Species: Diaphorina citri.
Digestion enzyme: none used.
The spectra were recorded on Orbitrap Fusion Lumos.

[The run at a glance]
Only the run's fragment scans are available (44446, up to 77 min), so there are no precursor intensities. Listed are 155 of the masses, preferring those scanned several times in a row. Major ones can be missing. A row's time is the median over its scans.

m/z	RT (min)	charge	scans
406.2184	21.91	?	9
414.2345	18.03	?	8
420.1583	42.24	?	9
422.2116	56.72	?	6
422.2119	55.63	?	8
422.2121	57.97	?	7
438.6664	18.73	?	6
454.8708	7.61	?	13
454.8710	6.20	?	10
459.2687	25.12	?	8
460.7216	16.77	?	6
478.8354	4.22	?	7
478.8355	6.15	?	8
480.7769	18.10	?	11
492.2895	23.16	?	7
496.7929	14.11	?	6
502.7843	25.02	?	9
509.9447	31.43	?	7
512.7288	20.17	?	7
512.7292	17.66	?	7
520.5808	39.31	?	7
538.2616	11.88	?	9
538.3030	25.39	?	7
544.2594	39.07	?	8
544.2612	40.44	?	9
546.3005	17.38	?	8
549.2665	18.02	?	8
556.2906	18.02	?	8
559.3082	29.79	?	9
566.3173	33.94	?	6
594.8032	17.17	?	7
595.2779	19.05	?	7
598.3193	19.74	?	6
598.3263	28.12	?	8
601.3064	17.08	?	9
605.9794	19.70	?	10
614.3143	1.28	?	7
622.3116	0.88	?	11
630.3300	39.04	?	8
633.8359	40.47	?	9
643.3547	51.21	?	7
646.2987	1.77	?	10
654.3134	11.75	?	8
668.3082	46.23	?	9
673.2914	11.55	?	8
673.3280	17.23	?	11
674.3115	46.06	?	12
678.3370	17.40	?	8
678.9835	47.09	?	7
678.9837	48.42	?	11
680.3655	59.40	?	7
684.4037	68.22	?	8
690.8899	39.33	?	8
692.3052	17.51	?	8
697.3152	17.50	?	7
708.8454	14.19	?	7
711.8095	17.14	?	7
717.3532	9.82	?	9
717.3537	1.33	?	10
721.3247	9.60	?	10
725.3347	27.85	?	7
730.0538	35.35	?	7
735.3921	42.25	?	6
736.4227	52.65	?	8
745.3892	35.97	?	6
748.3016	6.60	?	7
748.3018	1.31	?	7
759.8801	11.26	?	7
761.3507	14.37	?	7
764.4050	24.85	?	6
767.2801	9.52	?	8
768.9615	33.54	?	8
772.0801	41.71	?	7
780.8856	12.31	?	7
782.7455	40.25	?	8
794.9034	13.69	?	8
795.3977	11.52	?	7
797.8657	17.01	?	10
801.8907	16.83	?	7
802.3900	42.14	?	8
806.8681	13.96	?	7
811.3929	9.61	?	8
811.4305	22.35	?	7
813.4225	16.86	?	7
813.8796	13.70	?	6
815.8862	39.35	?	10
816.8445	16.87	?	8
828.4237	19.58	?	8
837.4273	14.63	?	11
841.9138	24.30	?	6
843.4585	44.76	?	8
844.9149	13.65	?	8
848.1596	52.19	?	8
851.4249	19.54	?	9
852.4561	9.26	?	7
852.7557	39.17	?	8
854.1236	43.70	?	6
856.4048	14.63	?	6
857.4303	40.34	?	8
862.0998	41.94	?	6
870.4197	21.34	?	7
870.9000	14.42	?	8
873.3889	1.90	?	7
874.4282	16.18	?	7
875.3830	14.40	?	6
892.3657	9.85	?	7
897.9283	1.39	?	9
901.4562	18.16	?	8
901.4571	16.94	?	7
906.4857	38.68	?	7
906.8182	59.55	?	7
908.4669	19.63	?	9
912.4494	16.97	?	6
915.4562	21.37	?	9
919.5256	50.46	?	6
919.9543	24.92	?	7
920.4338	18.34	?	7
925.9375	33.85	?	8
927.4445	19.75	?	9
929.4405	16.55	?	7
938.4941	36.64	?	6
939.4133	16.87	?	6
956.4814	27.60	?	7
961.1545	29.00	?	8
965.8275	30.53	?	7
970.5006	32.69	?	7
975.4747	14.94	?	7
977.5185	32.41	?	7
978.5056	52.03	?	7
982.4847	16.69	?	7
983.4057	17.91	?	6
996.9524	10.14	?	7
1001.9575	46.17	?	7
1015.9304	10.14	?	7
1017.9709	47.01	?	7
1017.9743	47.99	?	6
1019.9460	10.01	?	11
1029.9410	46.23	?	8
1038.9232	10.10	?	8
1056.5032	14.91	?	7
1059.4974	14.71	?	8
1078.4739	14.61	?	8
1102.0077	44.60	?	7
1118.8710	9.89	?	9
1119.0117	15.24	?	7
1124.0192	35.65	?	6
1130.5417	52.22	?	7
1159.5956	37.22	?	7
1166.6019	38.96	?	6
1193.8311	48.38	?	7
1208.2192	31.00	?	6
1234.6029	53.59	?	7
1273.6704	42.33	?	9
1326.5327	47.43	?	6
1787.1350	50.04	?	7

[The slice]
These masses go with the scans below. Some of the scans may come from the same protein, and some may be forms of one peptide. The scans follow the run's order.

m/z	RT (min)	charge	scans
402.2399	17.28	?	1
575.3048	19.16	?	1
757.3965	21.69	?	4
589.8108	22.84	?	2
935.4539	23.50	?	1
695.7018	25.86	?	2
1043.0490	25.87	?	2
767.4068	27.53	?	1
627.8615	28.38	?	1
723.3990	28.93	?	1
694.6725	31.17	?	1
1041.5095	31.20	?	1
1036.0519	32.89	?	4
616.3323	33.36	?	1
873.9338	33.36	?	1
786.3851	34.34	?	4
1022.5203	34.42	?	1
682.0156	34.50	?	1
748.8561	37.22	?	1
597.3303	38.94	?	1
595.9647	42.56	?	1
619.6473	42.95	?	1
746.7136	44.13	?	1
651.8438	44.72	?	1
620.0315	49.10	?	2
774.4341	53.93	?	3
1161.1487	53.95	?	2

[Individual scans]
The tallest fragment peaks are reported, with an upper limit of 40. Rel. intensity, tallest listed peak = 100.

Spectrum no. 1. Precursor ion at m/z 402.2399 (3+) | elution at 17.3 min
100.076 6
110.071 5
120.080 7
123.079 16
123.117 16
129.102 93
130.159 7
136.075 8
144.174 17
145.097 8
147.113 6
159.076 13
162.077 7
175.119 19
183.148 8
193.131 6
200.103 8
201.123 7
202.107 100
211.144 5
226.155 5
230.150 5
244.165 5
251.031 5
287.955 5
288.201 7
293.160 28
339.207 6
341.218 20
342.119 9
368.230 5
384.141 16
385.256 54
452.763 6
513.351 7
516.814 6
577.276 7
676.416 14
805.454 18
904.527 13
Match: ATKVEYKPIR - 0.99
What each peak is: [(385.256, "y3"), (175.119, "y1"), (805.454, "y6"), (676.416, "y5"), (904.527, "y7"), (145.097, "a2"), (136.075, "Imm-Y"), (513.351, "y4"), (288.201, "y2"), (193.131, "y3^2"), (516.814, "y8^2"), (452.763, "y7^2"), (368.230, "y3-17")]

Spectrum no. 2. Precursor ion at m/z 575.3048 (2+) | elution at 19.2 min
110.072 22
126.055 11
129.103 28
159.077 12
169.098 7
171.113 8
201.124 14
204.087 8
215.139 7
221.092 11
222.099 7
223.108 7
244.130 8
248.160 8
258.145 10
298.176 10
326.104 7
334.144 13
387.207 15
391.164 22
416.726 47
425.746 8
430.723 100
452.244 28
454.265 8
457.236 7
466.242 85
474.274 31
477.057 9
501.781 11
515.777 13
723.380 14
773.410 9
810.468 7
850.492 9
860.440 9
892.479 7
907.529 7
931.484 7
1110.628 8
Match: SAVGHTIGHAVT - 0.99
What each peak is: [(430.723, "b9^2"), (466.242, "b10^2"), (110.072, "Imm-H"), (723.380, "b8"), (201.124, "y2-18"), (515.777, "b11^2"), (159.077, "b2"), (258.145, "b3"), (860.440, "b9"), (171.113, "internal AV"), (931.484, "b10"), (457.236, "b10-18^2"), (215.139, "internal TI")]

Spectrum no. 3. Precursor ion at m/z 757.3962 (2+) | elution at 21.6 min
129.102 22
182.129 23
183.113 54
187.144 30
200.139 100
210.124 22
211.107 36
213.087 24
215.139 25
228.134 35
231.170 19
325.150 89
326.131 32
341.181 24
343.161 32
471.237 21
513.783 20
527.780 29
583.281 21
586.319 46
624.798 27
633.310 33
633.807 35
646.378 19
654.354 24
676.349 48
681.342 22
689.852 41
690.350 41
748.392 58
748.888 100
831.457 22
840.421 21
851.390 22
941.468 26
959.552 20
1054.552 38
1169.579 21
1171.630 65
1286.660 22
Match: QVDPDKGQKGETIV - 0.90
What each peak is: [(748.888, "precursor-17^2"), (200.139, "a2"), (325.150, "b3-18"), (1171.630, "y11"), (748.392, "precursor-18^2"), (586.319, "y11^2"), (690.350, "b13-17^2"), (689.852, "b13-18^2"), (211.107, "b2-17"), (228.134, "b2"), (633.807, "b12-17^2"), (633.310, "b12-18^2"), (343.161, "b3"), (326.131, "b3-17"), (187.144, "internal TI-28"), (215.139, "internal TI"), (341.181, "internal PDK"), (654.354, "internal PDKGQK"), (213.087, "internal DP"), (1286.660, "y12"), (210.124, "b2-18"), (851.390, "b8-17"), (831.457, "y8"), (583.281, "b11-17^2"), (959.552, "y9"), (231.170, "y2"), (646.378, "y6")]

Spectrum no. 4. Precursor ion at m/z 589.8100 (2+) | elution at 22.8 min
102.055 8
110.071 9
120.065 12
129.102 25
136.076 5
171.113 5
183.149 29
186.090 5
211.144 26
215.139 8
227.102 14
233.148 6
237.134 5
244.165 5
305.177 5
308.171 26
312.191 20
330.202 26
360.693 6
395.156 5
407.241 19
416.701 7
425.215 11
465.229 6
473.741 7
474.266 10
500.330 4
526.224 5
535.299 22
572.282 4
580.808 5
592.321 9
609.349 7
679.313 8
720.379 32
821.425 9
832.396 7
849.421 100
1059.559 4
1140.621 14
Match: AVHVQGQEPLT - 0.99
What each peak is: [(849.421, "b8"), (720.379, "b7"), (183.149, "internal PL-28"), (308.171, "b3"), (330.202, "y3"), (211.144, "internal PL"), (535.299, "b5"), (312.191, "y3-18"), (407.241, "b4"), (227.102, "internal EP"), (120.065, "y1"), (425.215, "b8^2"), (110.071, "Imm-H"), (821.425, "a8"), (592.321, "b6"), (215.139, "y2-18"), (102.055, "y1-18"), (416.701, "b8-17^2"), (473.741, "b9^2"), (832.396, "b8-17"), (233.148, "y2"), (360.693, "b7^2"), (465.229, "b9-17^2"), (171.113, "b2"), (237.134, "internal VH"), (580.808, "precursor-18^2"), (1059.559, "b10")]

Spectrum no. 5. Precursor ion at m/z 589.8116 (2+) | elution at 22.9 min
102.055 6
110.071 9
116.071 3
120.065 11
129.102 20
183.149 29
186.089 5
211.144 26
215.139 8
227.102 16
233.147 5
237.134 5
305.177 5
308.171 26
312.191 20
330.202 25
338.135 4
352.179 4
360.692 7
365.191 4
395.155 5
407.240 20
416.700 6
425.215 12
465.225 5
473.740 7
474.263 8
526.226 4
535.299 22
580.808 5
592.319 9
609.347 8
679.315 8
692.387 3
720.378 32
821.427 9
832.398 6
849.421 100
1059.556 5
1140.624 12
The same precursor as scan 4 and at about the same time. Recurring here: scan 4's b7^2, b8, b8^2, b9^2, b10, y1, y2 and y3.
Match: AVHVQGQEPLT - 0.99
What each peak is: [(849.421, "b8"), (720.378, "b7"), (183.149, "internal PL-28"), (308.171, "b3"), (211.144, "internal PL"), (330.202, "y3"), (535.299, "b5"), (312.191, "y3-18"), (407.240, "b4"), (227.102, "internal EP"), (425.215, "b8^2"), (120.065, "y1"), (592.319, "b6"), (110.071, "Imm-H"), (821.427, "a8"), (215.139, "y2-18"), (473.740, "b9^2"), (360.692, "b7^2"), (102.055, "y1-18"), (416.700, "b8-17^2"), (832.398, "b8-17"), (233.147, "y2"), (186.089, "internal QG"), (237.134, "internal VH"), (580.808, "precursor-18^2"), (465.225, "b9-17^2"), (1059.556, "b10"), (352.179, "b7-17^2"), (365.191, "internal HVQ"), (692.387, "a7")]

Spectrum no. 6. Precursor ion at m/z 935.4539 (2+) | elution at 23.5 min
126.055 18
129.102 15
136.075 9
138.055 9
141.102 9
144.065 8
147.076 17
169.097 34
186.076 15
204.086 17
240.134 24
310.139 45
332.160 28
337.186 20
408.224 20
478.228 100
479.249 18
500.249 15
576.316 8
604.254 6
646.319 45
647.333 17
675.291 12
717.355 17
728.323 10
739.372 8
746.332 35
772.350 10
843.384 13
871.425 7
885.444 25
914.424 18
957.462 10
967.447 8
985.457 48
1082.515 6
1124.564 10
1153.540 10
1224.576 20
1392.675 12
Match: GSDSKEAAPAAPAAPAPAYQ - 0.99
What each peak is: [(478.228, "y4"), (985.457, "b11"), (646.319, "y6"), (310.139, "y2"), (746.332, "b8"), (169.097, "internal AP"), (332.160, "internal PAY"), (885.444, "y9"), (240.134, "internal AAP"), (337.186, "internal PAAP"), (408.224, "internal PAAPA"), (1224.576, "b14"), (914.424, "b10"), (147.076, "y1"), (717.355, "y7"), (500.249, "internal PAPAY"), (843.384, "b9"), (1392.675, "b16"), (675.291, "b7"), (1153.540, "b13"), (728.323, "b8-18"), (957.462, "a11"), (1124.564, "y12"), (136.075, "Imm-Y"), (141.102, "internal AP-28"), (967.447, "b11-18"), (1082.515, "b12"), (604.254, "b6")]

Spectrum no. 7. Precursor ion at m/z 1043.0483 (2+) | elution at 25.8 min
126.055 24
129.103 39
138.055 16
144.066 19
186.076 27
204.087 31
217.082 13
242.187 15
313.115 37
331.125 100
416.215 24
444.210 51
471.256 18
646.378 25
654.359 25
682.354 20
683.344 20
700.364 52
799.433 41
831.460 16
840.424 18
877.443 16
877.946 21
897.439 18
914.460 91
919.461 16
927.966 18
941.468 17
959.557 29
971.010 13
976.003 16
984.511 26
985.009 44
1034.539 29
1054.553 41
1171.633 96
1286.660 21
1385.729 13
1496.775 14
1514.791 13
Compared with scan 3, the neutral mass is about 571.30 Da heavier. The peaks in common include that scan's y6, y8, y9, y11 and y12. Moved by the same mass: that scan's b2 to 799.433 (b7 here), b3 to 914.460 (b8 here).
Match: DTNLKQVDPDKGQKGETIV - 0.99
What each peak is: [(331.125, "b3"), (1171.633, "y11"), (914.460, "b8"), (700.364, "b6"), (444.210, "b4"), (985.009, "b18^2 isotope"), (799.433, "b7"), (313.115, "b3-18"), (1034.539, "precursor-17^2"), (959.557, "y9"), (984.511, "b18^2"), (646.378, "y6"), (654.359, "internal PDKGQK"), (416.215, "a4"), (1286.660, "y12"), (877.946, "b16^2 isotope"), (683.344, "b6-17"), (682.354, "b6-18"), (471.256, "internal KQVD"), (897.439, "b8-17"), (927.966, "b17^2"), (976.003, "b18-17^2"), (877.443, "b16^2"), (831.460, "y8"), (242.187, "internal LK"), (1496.775, "y14-17"), (217.082, "b2"), (1385.729, "y13")]

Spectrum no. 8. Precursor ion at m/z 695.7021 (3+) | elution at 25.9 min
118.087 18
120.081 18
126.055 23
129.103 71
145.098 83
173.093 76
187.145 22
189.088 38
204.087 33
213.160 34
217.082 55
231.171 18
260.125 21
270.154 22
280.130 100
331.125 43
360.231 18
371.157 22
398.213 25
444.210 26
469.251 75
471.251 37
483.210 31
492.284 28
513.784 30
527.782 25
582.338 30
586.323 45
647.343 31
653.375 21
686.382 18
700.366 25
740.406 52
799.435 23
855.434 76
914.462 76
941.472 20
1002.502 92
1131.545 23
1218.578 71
Same neutral mass as scan 7, at another charge and at about the same time. The peaks in common include that scan's b2, b3, b4, b6, b7 and b8.
Match: DTNLKQVDPDKGQKGETIV - 0.90
What each peak is: [(914.462, "b8"), (217.082, "b2"), (586.323, "y11^2"), (331.125, "b3"), (189.088, "a2"), (213.160, "y2-18"), (444.210, "b4"), (700.366, "b6"), (799.435, "b7"), (231.171, "y2"), (118.087, "y1")]

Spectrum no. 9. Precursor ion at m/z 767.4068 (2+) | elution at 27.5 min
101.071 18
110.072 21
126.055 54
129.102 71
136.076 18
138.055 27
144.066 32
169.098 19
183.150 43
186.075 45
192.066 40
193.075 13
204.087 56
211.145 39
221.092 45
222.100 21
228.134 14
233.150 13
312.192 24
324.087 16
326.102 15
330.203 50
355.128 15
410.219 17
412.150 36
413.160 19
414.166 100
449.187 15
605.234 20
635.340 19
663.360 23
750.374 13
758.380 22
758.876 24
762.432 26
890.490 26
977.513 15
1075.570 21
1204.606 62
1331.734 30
Against scan 5, the neutral mass is about 355.19 Da heavier. The peaks in common include scan 5's y2 and y3. Moved by the same mass: that scan's b3 to 663.360 (b7 here), b4 to 762.432 (b8 here), b5 to 890.490 (b9 here), b7 to 1075.570 (b11 here), b8 to 1204.606 (b12 here).
Match: AGVQAVHVQGQEPLT - 0.99
What each peak is: [(1204.606, "b12"), (330.203, "y3"), (762.432, "b8"), (890.490, "b9"), (312.192, "y3-18"), (663.360, "b7"), (110.072, "Imm-H"), (1075.570, "b11"), (101.071, "a2"), (228.134, "b3"), (233.150, "y2")]

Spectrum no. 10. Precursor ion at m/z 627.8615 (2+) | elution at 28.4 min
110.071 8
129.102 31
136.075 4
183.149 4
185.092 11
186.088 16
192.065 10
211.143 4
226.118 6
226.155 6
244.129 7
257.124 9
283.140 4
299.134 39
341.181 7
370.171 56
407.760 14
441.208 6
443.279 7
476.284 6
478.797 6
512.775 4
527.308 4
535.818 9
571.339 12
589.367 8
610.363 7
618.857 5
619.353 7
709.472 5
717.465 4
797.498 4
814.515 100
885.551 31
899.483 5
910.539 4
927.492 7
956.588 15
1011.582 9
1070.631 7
Match: (ac)-AANAAPKLRTLS - 0.99
What each peak is: [(814.515, "y7"), (370.171, "b4"), (299.134, "b3"), (885.551, "y8"), (186.088, "internal AN"), (956.588, "y9"), (407.760, "y7^2"), (571.339, "y11^2"), (185.092, "b2"), (257.124, "internal ANA"), (535.818, "y10^2"), (589.367, "y5"), (443.279, "y8^2"), (619.353, "precursor-17^2"), (1070.631, "y10"), (441.208, "b5"), (478.797, "y9^2"), (476.284, "y4"), (226.155, "internal PK"), (709.472, "internal PKLRTL"), (618.857, "precursor-18^2"), (717.465, "y6"), (527.308, "y10-17^2")]

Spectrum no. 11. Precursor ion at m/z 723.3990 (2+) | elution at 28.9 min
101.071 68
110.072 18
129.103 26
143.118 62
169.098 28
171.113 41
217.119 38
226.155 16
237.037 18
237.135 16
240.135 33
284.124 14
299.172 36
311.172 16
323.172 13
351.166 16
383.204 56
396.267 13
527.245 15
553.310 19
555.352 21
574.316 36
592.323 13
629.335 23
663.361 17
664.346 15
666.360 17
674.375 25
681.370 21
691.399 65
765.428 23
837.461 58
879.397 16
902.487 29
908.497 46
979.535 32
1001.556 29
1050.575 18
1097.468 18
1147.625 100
Match: GIQPAAAGVQAVHVQ - 0.99
What each peak is: [(1147.625, "y12"), (101.071, "Imm-Q"), (143.118, "a2"), (837.461, "y8"), (383.204, "y3"), (908.497, "y9"), (171.113, "b2"), (574.316, "y12^2"), (299.172, "b3"), (240.135, "internal PAA"), (979.535, "y10"), (169.098, "internal PA"), (765.428, "b9"), (681.370, "y6"), (553.310, "y5"), (1050.575, "y11"), (110.072, "Imm-H"), (666.360, "b8"), (311.172, "internal PAAA"), (237.135, "internal VH"), (664.346, "y6-17")]

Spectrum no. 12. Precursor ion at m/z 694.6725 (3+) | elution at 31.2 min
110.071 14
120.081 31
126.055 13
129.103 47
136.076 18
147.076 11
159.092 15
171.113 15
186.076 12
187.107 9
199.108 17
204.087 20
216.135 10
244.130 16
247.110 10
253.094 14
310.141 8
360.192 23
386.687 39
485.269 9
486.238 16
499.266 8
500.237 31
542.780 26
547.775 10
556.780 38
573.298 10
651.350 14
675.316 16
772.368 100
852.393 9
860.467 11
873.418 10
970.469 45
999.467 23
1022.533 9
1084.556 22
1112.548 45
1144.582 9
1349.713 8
Match: DHKRADEFLPTPPDVNKC - 0.90
What each peak is: [(772.368, "y7"), (1112.548, "b9"), (970.469, "y9"), (386.687, "y7^2"), (556.780, "b9^2"), (500.237, "b8^2"), (120.081, "Imm-F"), (999.467, "b8"), (1084.556, "a9"), (199.108, "internal PT"), (675.316, "y6"), (171.113, "internal PT-28"), (253.094, "b2"), (651.350, "internal PPDVNK"), (110.071, "Imm-H"), (547.775, "b9-18^2"), (873.418, "y8"), (852.393, "b7"), (310.141, "internal PPD")]

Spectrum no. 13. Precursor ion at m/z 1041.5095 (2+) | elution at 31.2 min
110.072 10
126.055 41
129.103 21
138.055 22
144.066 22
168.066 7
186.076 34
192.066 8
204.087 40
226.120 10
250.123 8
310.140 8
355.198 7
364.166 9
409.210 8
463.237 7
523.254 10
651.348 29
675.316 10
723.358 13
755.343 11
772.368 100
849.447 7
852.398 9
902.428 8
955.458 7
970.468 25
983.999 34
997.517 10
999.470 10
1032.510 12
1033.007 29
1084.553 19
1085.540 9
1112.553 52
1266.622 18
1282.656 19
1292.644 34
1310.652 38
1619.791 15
Same neutral mass as scan 12, in a different charge state and at about the same time. Recurring here: scan 12's b7, b8, b9, y6, y7 and y9.
Match: DHKRADEFLPTPPDVNKC - 0.99
What each peak is: [(772.368, "y7"), (1112.553, "b9"), (1310.652, "b11"), (1292.644, "b11-18"), (983.999, "y17^2"), (651.348, "internal PPDVNK"), (1033.007, "precursor-17^2"), (970.468, "y9"), (1084.553, "a9"), (1282.656, "a11"), (1619.791, "b14"), (723.358, "b6"), (1032.510, "precursor-18^2"), (755.343, "y7-17"), (110.072, "Imm-H"), (523.254, "internal PPDVN"), (999.470, "b8"), (675.316, "y6"), (364.166, "y3"), (852.398, "b7"), (310.140, "internal PPD"), (409.210, "internal PPDV"), (250.123, "y2"), (463.237, "y4")]

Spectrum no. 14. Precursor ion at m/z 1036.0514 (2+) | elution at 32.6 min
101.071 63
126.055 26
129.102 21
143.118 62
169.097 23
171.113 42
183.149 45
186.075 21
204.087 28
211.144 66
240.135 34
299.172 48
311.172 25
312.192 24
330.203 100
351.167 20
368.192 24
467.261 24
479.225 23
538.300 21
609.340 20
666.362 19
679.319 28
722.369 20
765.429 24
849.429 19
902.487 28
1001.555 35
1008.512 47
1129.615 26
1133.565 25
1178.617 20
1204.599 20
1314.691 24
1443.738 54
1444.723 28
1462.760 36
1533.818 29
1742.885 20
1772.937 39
Against scan 11, the neutral mass is about 625.30 Da heavier. Recurring here: that scan's b2, b3, b8 and b9. Shifted by that mass: scan 11's y3 to 1008.512 (y9 here), y5 to 1178.617 (y11 here), y8 to 1462.760 (y14 here), y9 to 1533.818 (y15 here), y12 to 1772.937 (y18 here).
Match: GIQPAAAGVQAVHVQGQEPLT - 0.99
What each peak is: [(330.203, "y3"), (211.144, "internal PL"), (101.071, "Imm-Q"), (143.118, "a2"), (299.172, "b3"), (1008.512, "y9"), (183.149, "internal PL-28"), (171.113, "b2"), (1772.937, "y18"), (1462.760, "y14"), (240.135, "internal PAA"), (1533.818, "y15"), (311.172, "internal PAAA"), (765.429, "b9"), (312.192, "y3-18"), (368.192, "internal QPAA"), (467.261, "b5"), (169.097, "internal PA"), (538.300, "b6"), (609.340, "b7"), (1178.617, "y11"), (666.362, "b8")]

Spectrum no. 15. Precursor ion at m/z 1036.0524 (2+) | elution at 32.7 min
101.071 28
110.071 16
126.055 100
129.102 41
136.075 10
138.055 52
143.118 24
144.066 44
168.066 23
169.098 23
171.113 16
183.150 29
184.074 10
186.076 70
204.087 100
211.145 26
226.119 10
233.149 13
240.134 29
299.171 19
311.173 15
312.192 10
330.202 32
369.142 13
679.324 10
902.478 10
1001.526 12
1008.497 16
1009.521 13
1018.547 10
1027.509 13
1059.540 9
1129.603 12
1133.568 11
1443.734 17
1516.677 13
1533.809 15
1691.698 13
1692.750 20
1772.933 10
Same precursor as scan 14 and at about the same time. The peaks in common include scan 14's b2, b3, y3, y15 and y18.
Match: GIQPAAAGVQAVHVQGQEPLT - 0.90
What each peak is: [(330.202, "y3"), (101.071, "Imm-Q"), (143.118, "a2"), (299.171, "b3"), (171.113, "b2"), (110.071, "Imm-H"), (1533.809, "y15"), (233.149, "y2"), (1772.933, "y18"), (312.192, "y3-18")]

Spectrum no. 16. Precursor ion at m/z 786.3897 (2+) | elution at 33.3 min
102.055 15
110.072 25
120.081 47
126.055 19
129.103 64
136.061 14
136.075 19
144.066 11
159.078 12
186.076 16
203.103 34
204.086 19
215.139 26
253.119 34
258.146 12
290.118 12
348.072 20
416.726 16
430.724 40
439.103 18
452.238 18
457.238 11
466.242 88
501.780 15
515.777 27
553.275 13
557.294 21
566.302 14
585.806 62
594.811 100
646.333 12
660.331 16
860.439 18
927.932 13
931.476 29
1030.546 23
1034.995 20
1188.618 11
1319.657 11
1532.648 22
Compared with scan 2, the neutral mass is about 422.17 Da heavier. Shared peaks include that scan's b2, b3, b9, b9^2, b10, b10^2 and b11^2.
Match: SAVGHTIGHAVTGMFS - 0.99
What each peak is: [(594.811, "b13^2"), (466.242, "b10^2"), (585.806, "b13-18^2"), (120.081, "Imm-F"), (430.724, "b9^2"), (253.119, "y2"), (931.476, "b10"), (515.777, "b11^2"), (215.139, "internal TI"), (110.072, "Imm-H"), (1030.546, "b11"), (557.294, "b12-18^2"), (860.439, "b9"), (660.331, "b14^2"), (566.302, "b12^2"), (553.275, "b6"), (159.078, "b2"), (290.118, "internal TGM"), (258.146, "b3"), (457.238, "b10-18^2"), (1188.618, "b13"), (1319.657, "b14")]

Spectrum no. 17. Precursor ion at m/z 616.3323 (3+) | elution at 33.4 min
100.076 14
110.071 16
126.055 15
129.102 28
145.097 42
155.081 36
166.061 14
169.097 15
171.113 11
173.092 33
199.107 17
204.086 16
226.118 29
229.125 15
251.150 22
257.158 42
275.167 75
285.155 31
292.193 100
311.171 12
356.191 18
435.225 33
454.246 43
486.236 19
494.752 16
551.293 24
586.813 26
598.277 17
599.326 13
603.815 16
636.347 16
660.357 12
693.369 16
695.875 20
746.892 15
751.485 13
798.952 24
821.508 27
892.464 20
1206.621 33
Match: ATAGGVAIGSAVGHTIGHAVT - 0.90
What each peak is: [(145.097, "a2"), (155.081, "b2-18"), (173.092, "b2"), (1206.621, "y13"), (285.155, "internal AGGV"), (226.118, "b3-18"), (892.464, "y9"), (695.875, "y15^2"), (110.071, "Imm-H"), (603.815, "y13^2"), (660.357, "y14^2")]

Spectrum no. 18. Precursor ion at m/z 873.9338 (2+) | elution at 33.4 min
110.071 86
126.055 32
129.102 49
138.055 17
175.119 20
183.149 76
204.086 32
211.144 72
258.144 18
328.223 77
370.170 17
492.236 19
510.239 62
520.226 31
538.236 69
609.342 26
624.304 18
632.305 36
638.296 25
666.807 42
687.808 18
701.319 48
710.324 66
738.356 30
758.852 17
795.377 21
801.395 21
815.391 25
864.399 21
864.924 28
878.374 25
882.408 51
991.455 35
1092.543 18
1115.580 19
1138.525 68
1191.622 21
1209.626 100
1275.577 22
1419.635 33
Match: GQNTHPNEIFHGSPIV - 0.99
What each peak is: [(1209.626, "y11"), (110.071, "Imm-H"), (328.223, "y3"), (183.149, "internal PI-28"), (211.144, "internal PI"), (538.236, "b5"), (1138.525, "b10"), (710.324, "b13^2"), (510.239, "a5"), (701.319, "b13-18^2"), (666.807, "b12^2"), (991.455, "b9"), (1419.635, "b13"), (520.226, "b5-18"), (738.356, "internal PNEIFH"), (864.924, "precursor-18^2"), (638.296, "b11^2"), (878.374, "b8"), (815.391, "b15^2"), (1275.577, "b11"), (1191.622, "y11-18"), (758.852, "b14^2")]

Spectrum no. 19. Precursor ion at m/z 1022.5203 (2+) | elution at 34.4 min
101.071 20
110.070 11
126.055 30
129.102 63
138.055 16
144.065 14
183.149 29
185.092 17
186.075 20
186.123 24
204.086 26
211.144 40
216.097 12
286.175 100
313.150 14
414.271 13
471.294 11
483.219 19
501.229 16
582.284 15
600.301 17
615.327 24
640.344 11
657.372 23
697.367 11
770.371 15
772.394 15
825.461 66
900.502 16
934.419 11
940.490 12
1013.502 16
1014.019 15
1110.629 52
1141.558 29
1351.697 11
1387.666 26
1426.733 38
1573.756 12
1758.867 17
Match: TTQSTVSNDPIKDWGKPLG - 0.90
What each peak is: [(286.175, "y3"), (1110.629, "y10"), (211.144, "internal PI"), (1426.733, "y13"), (183.149, "internal PI-28"), (1387.666, "b13"), (186.123, "internal GK"), (657.372, "y6"), (101.071, "Imm-Q"), (1758.867, "b16"), (600.301, "b6-18"), (185.092, "b2-18"), (1013.502, "precursor-18^2"), (501.229, "b5-18"), (900.502, "y8"), (772.394, "y7"), (1014.019, "precursor-17^2"), (313.150, "b3-18"), (414.271, "y4"), (1573.756, "b14"), (216.097, "internal QS"), (934.419, "b9"), (471.294, "y5"), (697.367, "internal PIKDWG"), (640.344, "y6-17")]

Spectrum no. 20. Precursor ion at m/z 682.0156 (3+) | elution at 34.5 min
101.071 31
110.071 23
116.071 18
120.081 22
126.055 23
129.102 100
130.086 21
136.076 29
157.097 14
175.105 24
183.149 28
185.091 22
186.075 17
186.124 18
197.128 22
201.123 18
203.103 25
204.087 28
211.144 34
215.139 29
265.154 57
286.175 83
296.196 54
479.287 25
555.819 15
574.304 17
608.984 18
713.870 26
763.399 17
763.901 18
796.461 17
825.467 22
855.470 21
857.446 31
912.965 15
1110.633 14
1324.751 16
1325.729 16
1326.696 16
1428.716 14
Match: TTQSTVSNDPIKDWGKPLG - 0.90
What each peak is: [(286.175, "y3"), (857.446, "y16^2"), (101.071, "Imm-Q"), (713.870, "y13^2"), (203.103, "b2"), (175.105, "a2"), (185.091, "b2-18"), (763.901, "y14^2 isotope"), (763.399, "y14^2"), (912.965, "y17-17^2"), (555.819, "y10^2"), (1110.633, "y10")]

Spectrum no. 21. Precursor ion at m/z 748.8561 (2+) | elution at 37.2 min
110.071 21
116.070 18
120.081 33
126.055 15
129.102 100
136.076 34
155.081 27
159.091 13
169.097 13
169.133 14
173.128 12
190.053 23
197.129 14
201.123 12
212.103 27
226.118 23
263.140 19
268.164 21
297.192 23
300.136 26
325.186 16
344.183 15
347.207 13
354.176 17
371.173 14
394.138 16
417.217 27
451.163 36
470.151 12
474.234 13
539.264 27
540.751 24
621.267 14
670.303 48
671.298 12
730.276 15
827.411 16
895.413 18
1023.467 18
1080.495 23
Match: MPAPMAAPQQGPGLM - 0.90
What each peak is: [(670.303, "b7"), (539.264, "internal PAPMAA"), (417.217, "y4"), (212.103, "internal GPG"), (300.136, "b3"), (1080.495, "b11"), (268.164, "internal PGL"), (263.140, "y2"), (895.413, "b9"), (1023.467, "b10"), (354.176, "internal PQQ"), (827.411, "y8"), (325.186, "internal GPGL"), (371.173, "internal APMA"), (474.234, "y5")]

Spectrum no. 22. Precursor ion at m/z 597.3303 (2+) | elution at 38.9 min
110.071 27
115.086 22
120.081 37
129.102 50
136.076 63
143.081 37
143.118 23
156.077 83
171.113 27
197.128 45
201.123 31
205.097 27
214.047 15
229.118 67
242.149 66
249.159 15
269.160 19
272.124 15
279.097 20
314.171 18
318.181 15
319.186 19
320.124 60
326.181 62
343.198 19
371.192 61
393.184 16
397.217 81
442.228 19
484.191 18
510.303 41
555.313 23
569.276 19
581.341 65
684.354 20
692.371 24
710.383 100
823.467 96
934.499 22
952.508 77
Match: AAVEIEAIAGLH - 0.99
What each peak is: [(710.383, "y7"), (823.467, "y8"), (156.077, "y1"), (397.217, "y4"), (952.508, "y9"), (229.118, "internal VE"), (242.149, "b3"), (581.341, "y6"), (326.181, "y3"), (371.192, "b4"), (510.303, "y5"), (143.081, "b2"), (201.123, "internal VE-28"), (110.071, "Imm-H"), (171.113, "internal AV"), (692.371, "y7-18"), (143.118, "internal AV-28"), (934.499, "y9-18"), (115.086, "a2"), (684.354, "b7"), (269.160, "y2"), (343.198, "a4"), (314.171, "internal IEA")]

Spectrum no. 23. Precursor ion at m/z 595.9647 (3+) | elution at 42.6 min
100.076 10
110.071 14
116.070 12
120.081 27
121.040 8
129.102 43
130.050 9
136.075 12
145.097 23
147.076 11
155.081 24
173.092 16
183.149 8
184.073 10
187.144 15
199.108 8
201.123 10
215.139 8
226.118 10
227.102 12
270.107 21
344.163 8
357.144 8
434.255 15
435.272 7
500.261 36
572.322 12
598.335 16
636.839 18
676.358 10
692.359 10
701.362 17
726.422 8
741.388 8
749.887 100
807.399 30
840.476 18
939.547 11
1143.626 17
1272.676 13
Match: ATDPEEGFVNKYLRF - 0.99
What each peak is: [(749.887, "y12^2"), (500.261, "y12^3"), (807.399, "y13^2"), (120.081, "Imm-F"), (155.081, "b2-18"), (145.097, "a2"), (270.107, "b3-18"), (636.839, "y10^2"), (840.476, "y6"), (1143.626, "y9"), (701.362, "y11^2"), (173.092, "b2"), (598.335, "y4"), (1272.676, "y10"), (136.075, "Imm-Y"), (572.322, "y9^2"), (227.102, "internal PE"), (939.547, "y7"), (692.359, "y11-18^2"), (199.108, "internal PE-28"), (726.422, "y5"), (435.272, "y3")]

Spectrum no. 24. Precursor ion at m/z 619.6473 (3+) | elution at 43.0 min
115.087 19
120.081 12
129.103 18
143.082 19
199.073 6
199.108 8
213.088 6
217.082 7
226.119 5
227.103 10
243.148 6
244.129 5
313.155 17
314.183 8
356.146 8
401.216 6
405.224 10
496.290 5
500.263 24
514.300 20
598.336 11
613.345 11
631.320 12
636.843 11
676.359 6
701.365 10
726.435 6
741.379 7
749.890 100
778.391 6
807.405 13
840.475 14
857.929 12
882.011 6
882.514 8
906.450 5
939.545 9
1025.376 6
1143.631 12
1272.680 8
Relative to scan 23, this peptide measures about 71.05 Da heavier. The peaks in common include that scan's y6, y7, y9, y10, y10^2, y11^2, y12^2 and y13^2.
Match: AATDPEEGFVNKYLRF - 0.99
What each peak is: [(749.890, "y12^2"), (115.087, "a2"), (143.082, "b2"), (840.475, "y6"), (807.405, "y13^2"), (120.081, "Imm-F"), (857.929, "y14^2"), (1143.631, "y9"), (636.843, "y10^2"), (598.336, "y4"), (701.365, "y11^2"), (227.103, "internal PE"), (939.545, "y7"), (1272.680, "y10"), (356.146, "internal PEE"), (199.108, "internal PE-28"), (741.379, "y12-17^2"), (217.082, "internal TD"), (213.088, "internal DP"), (726.435, "y5"), (243.148, "internal NK"), (199.073, "internal TD-18"), (226.119, "b3-18"), (244.129, "b3")]

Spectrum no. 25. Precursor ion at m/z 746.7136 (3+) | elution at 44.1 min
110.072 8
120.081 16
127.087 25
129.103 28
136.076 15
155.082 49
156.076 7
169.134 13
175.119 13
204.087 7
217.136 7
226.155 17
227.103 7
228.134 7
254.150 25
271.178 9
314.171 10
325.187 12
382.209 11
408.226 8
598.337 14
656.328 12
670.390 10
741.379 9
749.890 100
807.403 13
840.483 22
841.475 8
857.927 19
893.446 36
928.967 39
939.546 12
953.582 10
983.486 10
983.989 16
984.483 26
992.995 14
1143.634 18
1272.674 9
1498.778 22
Against scan 24, the neutral mass is about 381.20 Da heavier. Recurring here: scan 24's y4, y6, y7, y9, y10, y12^2, y13^2 and y14^2.
Match: GPVQAATDPEEGFVNKYLRF - 0.99
What each peak is: [(749.890, "y12^2"), (155.082, "b2"), (928.967, "y16^2"), (893.446, "y15^2"), (984.483, "y17-17^2"), (127.087, "a2"), (254.150, "b3"), (1498.778, "y12"), (840.483, "y6"), (857.927, "y14^2"), (1143.634, "y9"), (226.155, "a3"), (120.081, "Imm-F"), (983.989, "y17-18^2"), (136.076, "Imm-Y"), (598.337, "y4"), (992.995, "y17^2"), (807.403, "y13^2"), (939.546, "y7"), (325.187, "internal PVQ"), (382.209, "b4"), (741.379, "y12-17^2"), (1272.674, "y10"), (227.103, "internal PE"), (228.134, "internal VQ")]

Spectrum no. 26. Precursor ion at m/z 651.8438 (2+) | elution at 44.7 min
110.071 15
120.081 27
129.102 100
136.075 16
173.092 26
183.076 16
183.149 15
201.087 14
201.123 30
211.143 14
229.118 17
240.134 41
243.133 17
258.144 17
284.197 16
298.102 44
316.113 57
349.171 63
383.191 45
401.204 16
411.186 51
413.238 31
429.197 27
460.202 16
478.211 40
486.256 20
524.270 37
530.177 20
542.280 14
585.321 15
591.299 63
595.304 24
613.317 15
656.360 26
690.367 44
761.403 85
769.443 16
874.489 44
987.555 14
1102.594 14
Match: EADLLAVIEKDS - 0.99
What each peak is: [(761.403, "y7"), (591.299, "y5"), (349.171, "y3"), (316.113, "b3"), (411.186, "b4-18"), (298.102, "b3-18"), (874.489, "y8"), (690.367, "y6"), (240.134, "internal EK-18"), (478.211, "y4"), (524.270, "b5-18"), (413.238, "internal ADLL"), (201.123, "internal DL-28"), (429.197, "b4"), (173.092, "a2"), (595.304, "b6-18"), (486.256, "internal IEKD"), (258.144, "internal EK"), (243.133, "internal IE"), (229.118, "internal DL"), (183.076, "b2-18"), (284.197, "internal LAV"), (460.202, "y4-18"), (401.204, "a4"), (585.321, "a6"), (613.317, "b6"), (542.280, "b5"), (1102.594, "y10"), (201.087, "b2")]

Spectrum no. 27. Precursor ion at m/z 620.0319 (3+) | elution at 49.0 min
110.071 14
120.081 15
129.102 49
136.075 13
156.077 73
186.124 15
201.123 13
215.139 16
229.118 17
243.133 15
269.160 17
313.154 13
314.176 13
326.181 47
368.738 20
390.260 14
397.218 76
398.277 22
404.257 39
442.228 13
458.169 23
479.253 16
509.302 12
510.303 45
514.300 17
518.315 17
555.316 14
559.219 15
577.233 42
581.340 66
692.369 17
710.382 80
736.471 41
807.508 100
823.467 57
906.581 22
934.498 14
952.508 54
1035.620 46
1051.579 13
Against scan 22, the neutral mass is about 664.43 Da heavier. Shared peaks include scan 22's y2, y3, y4, y5, y6, y7, y8 and y9. Shifted by that mass: scan 22's b2 to 807.508 (b9 here), b3 to 906.581 (b10 here), b4 to 1035.620 (b11 here).
Match: VGKLPLGAAVEIEAIAGLH - 0.99
What each peak is: [(807.508, "b9"), (710.382, "y7"), (397.218, "y4"), (156.077, "y1"), (581.340, "y6"), (823.467, "y8"), (952.508, "y9"), (129.102, "a2"), (326.181, "y3"), (1035.620, "b11"), (510.303, "y5"), (736.471, "b8"), (404.257, "b9^2"), (398.277, "b4"), (906.581, "b10"), (368.738, "b8^2"), (518.315, "b11^2"), (692.369, "y7-18"), (229.118, "internal VE"), (269.160, "y2"), (215.139, "internal EI-28"), (186.124, "internal GK"), (243.133, "internal EI"), (934.498, "y9-18"), (110.071, "Imm-H"), (201.123, "internal VE-28"), (1051.579, "y10"), (509.302, "b11-18^2")]

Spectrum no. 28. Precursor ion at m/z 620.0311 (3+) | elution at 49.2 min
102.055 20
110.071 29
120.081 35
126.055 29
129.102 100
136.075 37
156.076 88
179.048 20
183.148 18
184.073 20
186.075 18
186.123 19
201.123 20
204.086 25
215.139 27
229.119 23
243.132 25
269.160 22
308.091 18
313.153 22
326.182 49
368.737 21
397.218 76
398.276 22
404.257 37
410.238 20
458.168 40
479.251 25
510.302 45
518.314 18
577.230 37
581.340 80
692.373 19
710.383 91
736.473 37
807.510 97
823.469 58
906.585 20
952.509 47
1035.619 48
The same precursor as scan 27 and at about the same time. The peaks in common include that scan's y2, y3, y4, y5, y6, y7, y8 and y9.
Match: VGKLPLGAAVEIEAIAGLH - 0.99
What each peak is: [(129.102, "a2"), (807.510, "b9"), (710.383, "y7"), (156.076, "y1"), (581.340, "y6"), (397.218, "y4"), (823.469, "y8"), (326.182, "y3"), (1035.619, "b11"), (952.509, "y9"), (510.302, "y5"), (404.257, "b9^2"), (736.473, "b8"), (110.071, "Imm-H"), (215.139, "internal EI-28"), (243.132, "internal EI"), (229.119, "internal VE"), (269.160, "y2"), (398.276, "b4"), (368.737, "b8^2"), (410.238, "internal PLGAA"), (906.585, "b10"), (201.123, "internal VE-28"), (102.055, "Imm-E"), (186.123, "internal GK"), (692.373, "y7-18"), (518.314, "b11^2")]

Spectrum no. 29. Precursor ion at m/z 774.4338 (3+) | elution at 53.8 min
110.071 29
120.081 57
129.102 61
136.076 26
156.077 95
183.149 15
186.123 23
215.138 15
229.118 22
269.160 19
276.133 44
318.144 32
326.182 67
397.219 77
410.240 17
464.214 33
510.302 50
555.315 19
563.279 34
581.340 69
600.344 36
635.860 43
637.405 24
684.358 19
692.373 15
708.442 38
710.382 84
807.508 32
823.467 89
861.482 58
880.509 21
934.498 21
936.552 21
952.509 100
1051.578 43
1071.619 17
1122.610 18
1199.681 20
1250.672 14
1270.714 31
Compared with scan 27, the neutral mass is about 463.21 Da heavier. The peaks in common include that scan's y3, y4, y5, y6, y7, y8, y9 and y10. Moved by the same mass, divided by the ion's charge: scan 27's b4 to 861.482 (b8 here), b8 to 1199.681 (b12 here), b8^2 to 600.344 (b12^2 here), b9 to 1270.714 (b13 here), b9^2 to 635.860 (b13^2 here).
Match: STFQVGKLPLGAAVEIEAIAGLH - 0.99
What each peak is: [(952.509, "y9"), (156.077, "y1"), (823.467, "y8"), (710.382, "y7"), (397.219, "y4"), (581.340, "y6"), (326.182, "y3"), (861.482, "b8"), (120.081, "Imm-F"), (510.302, "y5"), (276.133, "internal FQ"), (635.860, "b13^2"), (1051.578, "y10"), (600.344, "b12^2"), (563.279, "b5"), (464.214, "b4"), (318.144, "b3-18"), (1270.714, "b13"), (110.071, "Imm-H"), (186.123, "internal GK"), (229.118, "internal VE"), (934.498, "y9-18"), (1199.681, "b12"), (269.160, "y2"), (1122.610, "y11"), (410.240, "internal PLGAA"), (1071.619, "b10"), (692.373, "y7-18"), (1250.672, "y13")]

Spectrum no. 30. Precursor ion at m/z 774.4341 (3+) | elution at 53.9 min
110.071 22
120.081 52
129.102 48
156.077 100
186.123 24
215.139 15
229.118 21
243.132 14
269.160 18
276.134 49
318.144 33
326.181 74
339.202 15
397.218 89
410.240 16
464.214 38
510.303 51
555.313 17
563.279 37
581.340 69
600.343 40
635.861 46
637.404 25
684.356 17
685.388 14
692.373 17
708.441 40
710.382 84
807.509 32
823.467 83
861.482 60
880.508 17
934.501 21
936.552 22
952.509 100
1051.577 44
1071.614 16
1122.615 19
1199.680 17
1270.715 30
The same precursor as scan 29 and at about the same time. Shared peaks include scan 29's y4, y5, y6, y7, y8, y9, y10 and y11.
Match: STFQVGKLPLGAAVEIEAIAGLH - 0.99
What each peak is: [(952.509, "y9"), (156.077, "y1"), (397.218, "y4"), (710.382, "y7"), (823.467, "y8"), (326.181, "y3"), (581.340, "y6"), (861.482, "b8"), (120.081, "Imm-F"), (510.303, "y5"), (276.134, "internal FQ"), (635.861, "b13^2"), (1051.577, "y10"), (600.343, "b12^2"), (464.214, "b4"), (563.279, "b5"), (318.144, "b3-18"), (1270.715, "b13"), (186.123, "internal GK"), (110.071, "Imm-H"), (934.501, "y9-18"), (229.118, "internal VE"), (1122.615, "y11"), (269.160, "y2"), (1199.680, "b12"), (692.373, "y7-18"), (410.240, "internal PLGAA"), (1071.614, "b10"), (339.202, "internal PLGA"), (215.139, "internal EI-28"), (243.132, "internal EI"), (685.388, "b14^2")]

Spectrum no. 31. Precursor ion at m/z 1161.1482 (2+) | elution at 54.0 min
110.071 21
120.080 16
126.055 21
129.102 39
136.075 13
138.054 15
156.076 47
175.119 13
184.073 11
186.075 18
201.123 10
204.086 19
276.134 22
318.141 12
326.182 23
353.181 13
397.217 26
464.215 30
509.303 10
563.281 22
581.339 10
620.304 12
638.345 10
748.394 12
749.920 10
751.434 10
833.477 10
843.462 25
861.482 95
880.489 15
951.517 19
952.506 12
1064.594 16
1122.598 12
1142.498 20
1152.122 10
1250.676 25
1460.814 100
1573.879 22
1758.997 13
The same neutral mass as scan 30, in a different charge state and at about the same time. Shared peaks include scan 30's b5, b8, y1, y3, y4, y6, y9 and y11.
Match: STFQVGKLPLGAAVEIEAIAGLH - 0.99
What each peak is: [(1460.814, "y15"), (861.482, "b8"), (156.076, "y1"), (464.215, "b4"), (397.217, "y4"), (843.462, "b8-18"), (1250.676, "y13"), (326.182, "y3"), (276.134, "internal FQ"), (1573.879, "y16"), (563.281, "b5"), (110.071, "Imm-H"), (120.080, "Imm-F"), (1758.997, "y18"), (620.304, "b6"), (748.394, "b7"), (952.506, "y9"), (318.141, "b3-18"), (1122.598, "y11"), (1152.122, "precursor-18^2"), (749.920, "b15^2"), (581.339, "y6"), (509.303, "internal PLGAAV")]

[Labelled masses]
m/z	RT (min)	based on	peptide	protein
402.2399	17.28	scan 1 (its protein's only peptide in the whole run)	ATKVEYKPIR	Pyruvate carboxylase, mitochondrial isoform X1 (A0A3Q0IMQ9) (rests on one peptide)
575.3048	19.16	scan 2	SAVGHTIGHAVT	Coiled-coil-helix-coiled-coil-helix domain-containing protein 10, mitochondrial isoform X2 (A0A3Q0JBJ3)
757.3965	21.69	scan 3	QVDPDKGQKGETIV	LHFPL tetraspan subfamily member 2 protein isoform X1 (A0A3Q0J0D9)
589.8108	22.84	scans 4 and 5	AVHVQGQEPLT	Polyadenylate-binding protein 4 (A0A1S3D5F4)
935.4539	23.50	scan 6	GSDSKEAAPAAPAAPAPAYQ	Coiled-coil-helix-coiled-coil-helix domain-containing protein 10, mitochondrial isoform X2 (A0A3Q0JBJ3)
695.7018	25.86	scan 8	DTNLKQVDPDKGQKGETIV	LHFPL tetraspan subfamily member 2 protein isoform X1 (A0A3Q0J0D9)
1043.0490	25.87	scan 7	DTNLKQVDPDKGQKGETIV	LHFPL tetraspan subfamily member 2 protein isoform X1 (A0A3Q0J0D9)
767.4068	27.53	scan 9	AGVQAVHVQGQEPLT	Polyadenylate-binding protein 4 (A0A1S3D5F4)
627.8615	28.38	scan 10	(ac)-AANAAPKLRTLS	10 kDa heat shock protein, mitochondrial (A0A1S4E6N7)
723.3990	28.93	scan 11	GIQPAAAGVQAVHVQ	Polyadenylate-binding protein 4 (A0A1S3D5F4)
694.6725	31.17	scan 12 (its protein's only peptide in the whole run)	DHKRADEFLPTPPDVNKC	Serine/threonine protein phosphatase 2A regulatory subunit (A0A3Q0INX7) (rests on one peptide)
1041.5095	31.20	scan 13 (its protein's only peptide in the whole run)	DHKRADEFLPTPPDVNKC	Serine/threonine protein phosphatase 2A regulatory subunit (A0A3Q0INX7) (rests on one peptide)
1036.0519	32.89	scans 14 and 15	GIQPAAAGVQAVHVQGQEPLT	Polyadenylate-binding protein 4 (A0A1S3D5F4)
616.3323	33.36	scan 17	ATAGGVAIGSAVGHTIGHAVT	Coiled-coil-helix-coiled-coil-helix domain-containing protein 10, mitochondrial isoform X2 (A0A3Q0JBJ3)
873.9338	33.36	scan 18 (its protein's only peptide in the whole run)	GQNTHPNEIFHGSPIV	Semaphorin-2A (A0A1S3CZZ0) (rests on one peptide)
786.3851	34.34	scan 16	SAVGHTIGHAVTGMFS	Coiled-coil-helix-coiled-coil-helix domain-containing protein 10, mitochondrial isoform X2 (A0A3Q0JBJ3)
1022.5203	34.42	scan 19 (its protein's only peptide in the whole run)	TTQSTVSNDPIKDWGKPLG	Uncharacterized protein LOC113467620 (A0A3Q0IYC4) (rests on one peptide)
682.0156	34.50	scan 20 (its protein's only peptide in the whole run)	TTQSTVSNDPIKDWGKPLG	Uncharacterized protein LOC113467620 (A0A3Q0IYC4) (rests on one peptide)
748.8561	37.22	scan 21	MPAPMAAPQQGPGLM	Coiled-coil-helix-coiled-coil-helix domain-containing protein 10, mitochondrial isoform X2 (A0A3Q0JBJ3)
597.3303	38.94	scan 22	AAVEIEAIAGLH	Uncharacterized protein LOC103515295 (A0A3Q0J5X8)
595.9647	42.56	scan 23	ATDPEEGFVNKYLRF	Uncharacterized protein LOC103515340 isoform X1 (A0A1S4EIY3)
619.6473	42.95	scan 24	AATDPEEGFVNKYLRF	Uncharacterized protein LOC103515340 isoform X1 (A0A1S4EIY3)
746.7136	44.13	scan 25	GPVQAATDPEEGFVNKYLRF	Uncharacterized protein LOC103515340 isoform X1 (A0A1S4EIY3)
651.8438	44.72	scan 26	EADLLAVIEKDS	10 kDa heat shock protein, mitochondrial (A0A1S4E6N7)
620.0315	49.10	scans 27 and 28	VGKLPLGAAVEIEAIAGLH	Uncharacterized protein LOC103515295 (A0A3Q0J5X8)
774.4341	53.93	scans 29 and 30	STFQVGKLPLGAAVEIEAIAGLH	Uncharacterized protein LOC103515295 (A0A3Q0J5X8)
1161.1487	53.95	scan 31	STFQVGKLPLGAAVEIEAIAGLH	Uncharacterized protein LOC103515295 (A0A3Q0J5X8)

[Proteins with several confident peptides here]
- Scans 2, 6, 16, 17 and 21: 5 peptides of Coiled-coil-helix-coiled-coil-helix domain-containing protein 10, mitochondrial isoform X2 (LOC103518194, A0A3Q0JBJ3). These scans cover residues 40-54 and 59-103 of its 153 residues.
- Scans 3, 7 and 8: 2 peptides of LHFPL tetraspan subfamily member 2 protein isoform X1 (LOC103512745, A0A3Q0J0D9). These scans cover residues 232-250 of its 250 residues.
- Scans 4, 5, 9, 11, 14 and 15: 4 peptides of Polyadenylate-binding protein 4 (LOC103511827, A0A1S3D5F4). These scans cover residues 202-222 of its 303 residues.
- Scans 10 and 26: 2 peptides of 10 kDa heat shock protein, mitochondrial (LOC103505344, A0A1S4E6N7). These scans cover residues 2-13 and 100-111 of its 111 residues.
- Scans 22, 27, 28, 29, 30 and 31: 3 peptides of Uncharacterized protein LOC103515295 (LOC103515295, A0A3Q0J5X8). These scans cover residues 44-66 of its 66 residues.
- Scans 23, 24 and 25: 3 peptides of Uncharacterized protein LOC103515340 isoform X1 (LOC103515340, A0A1S4EIY3). These scans cover residues 197-216 of its 216 residues.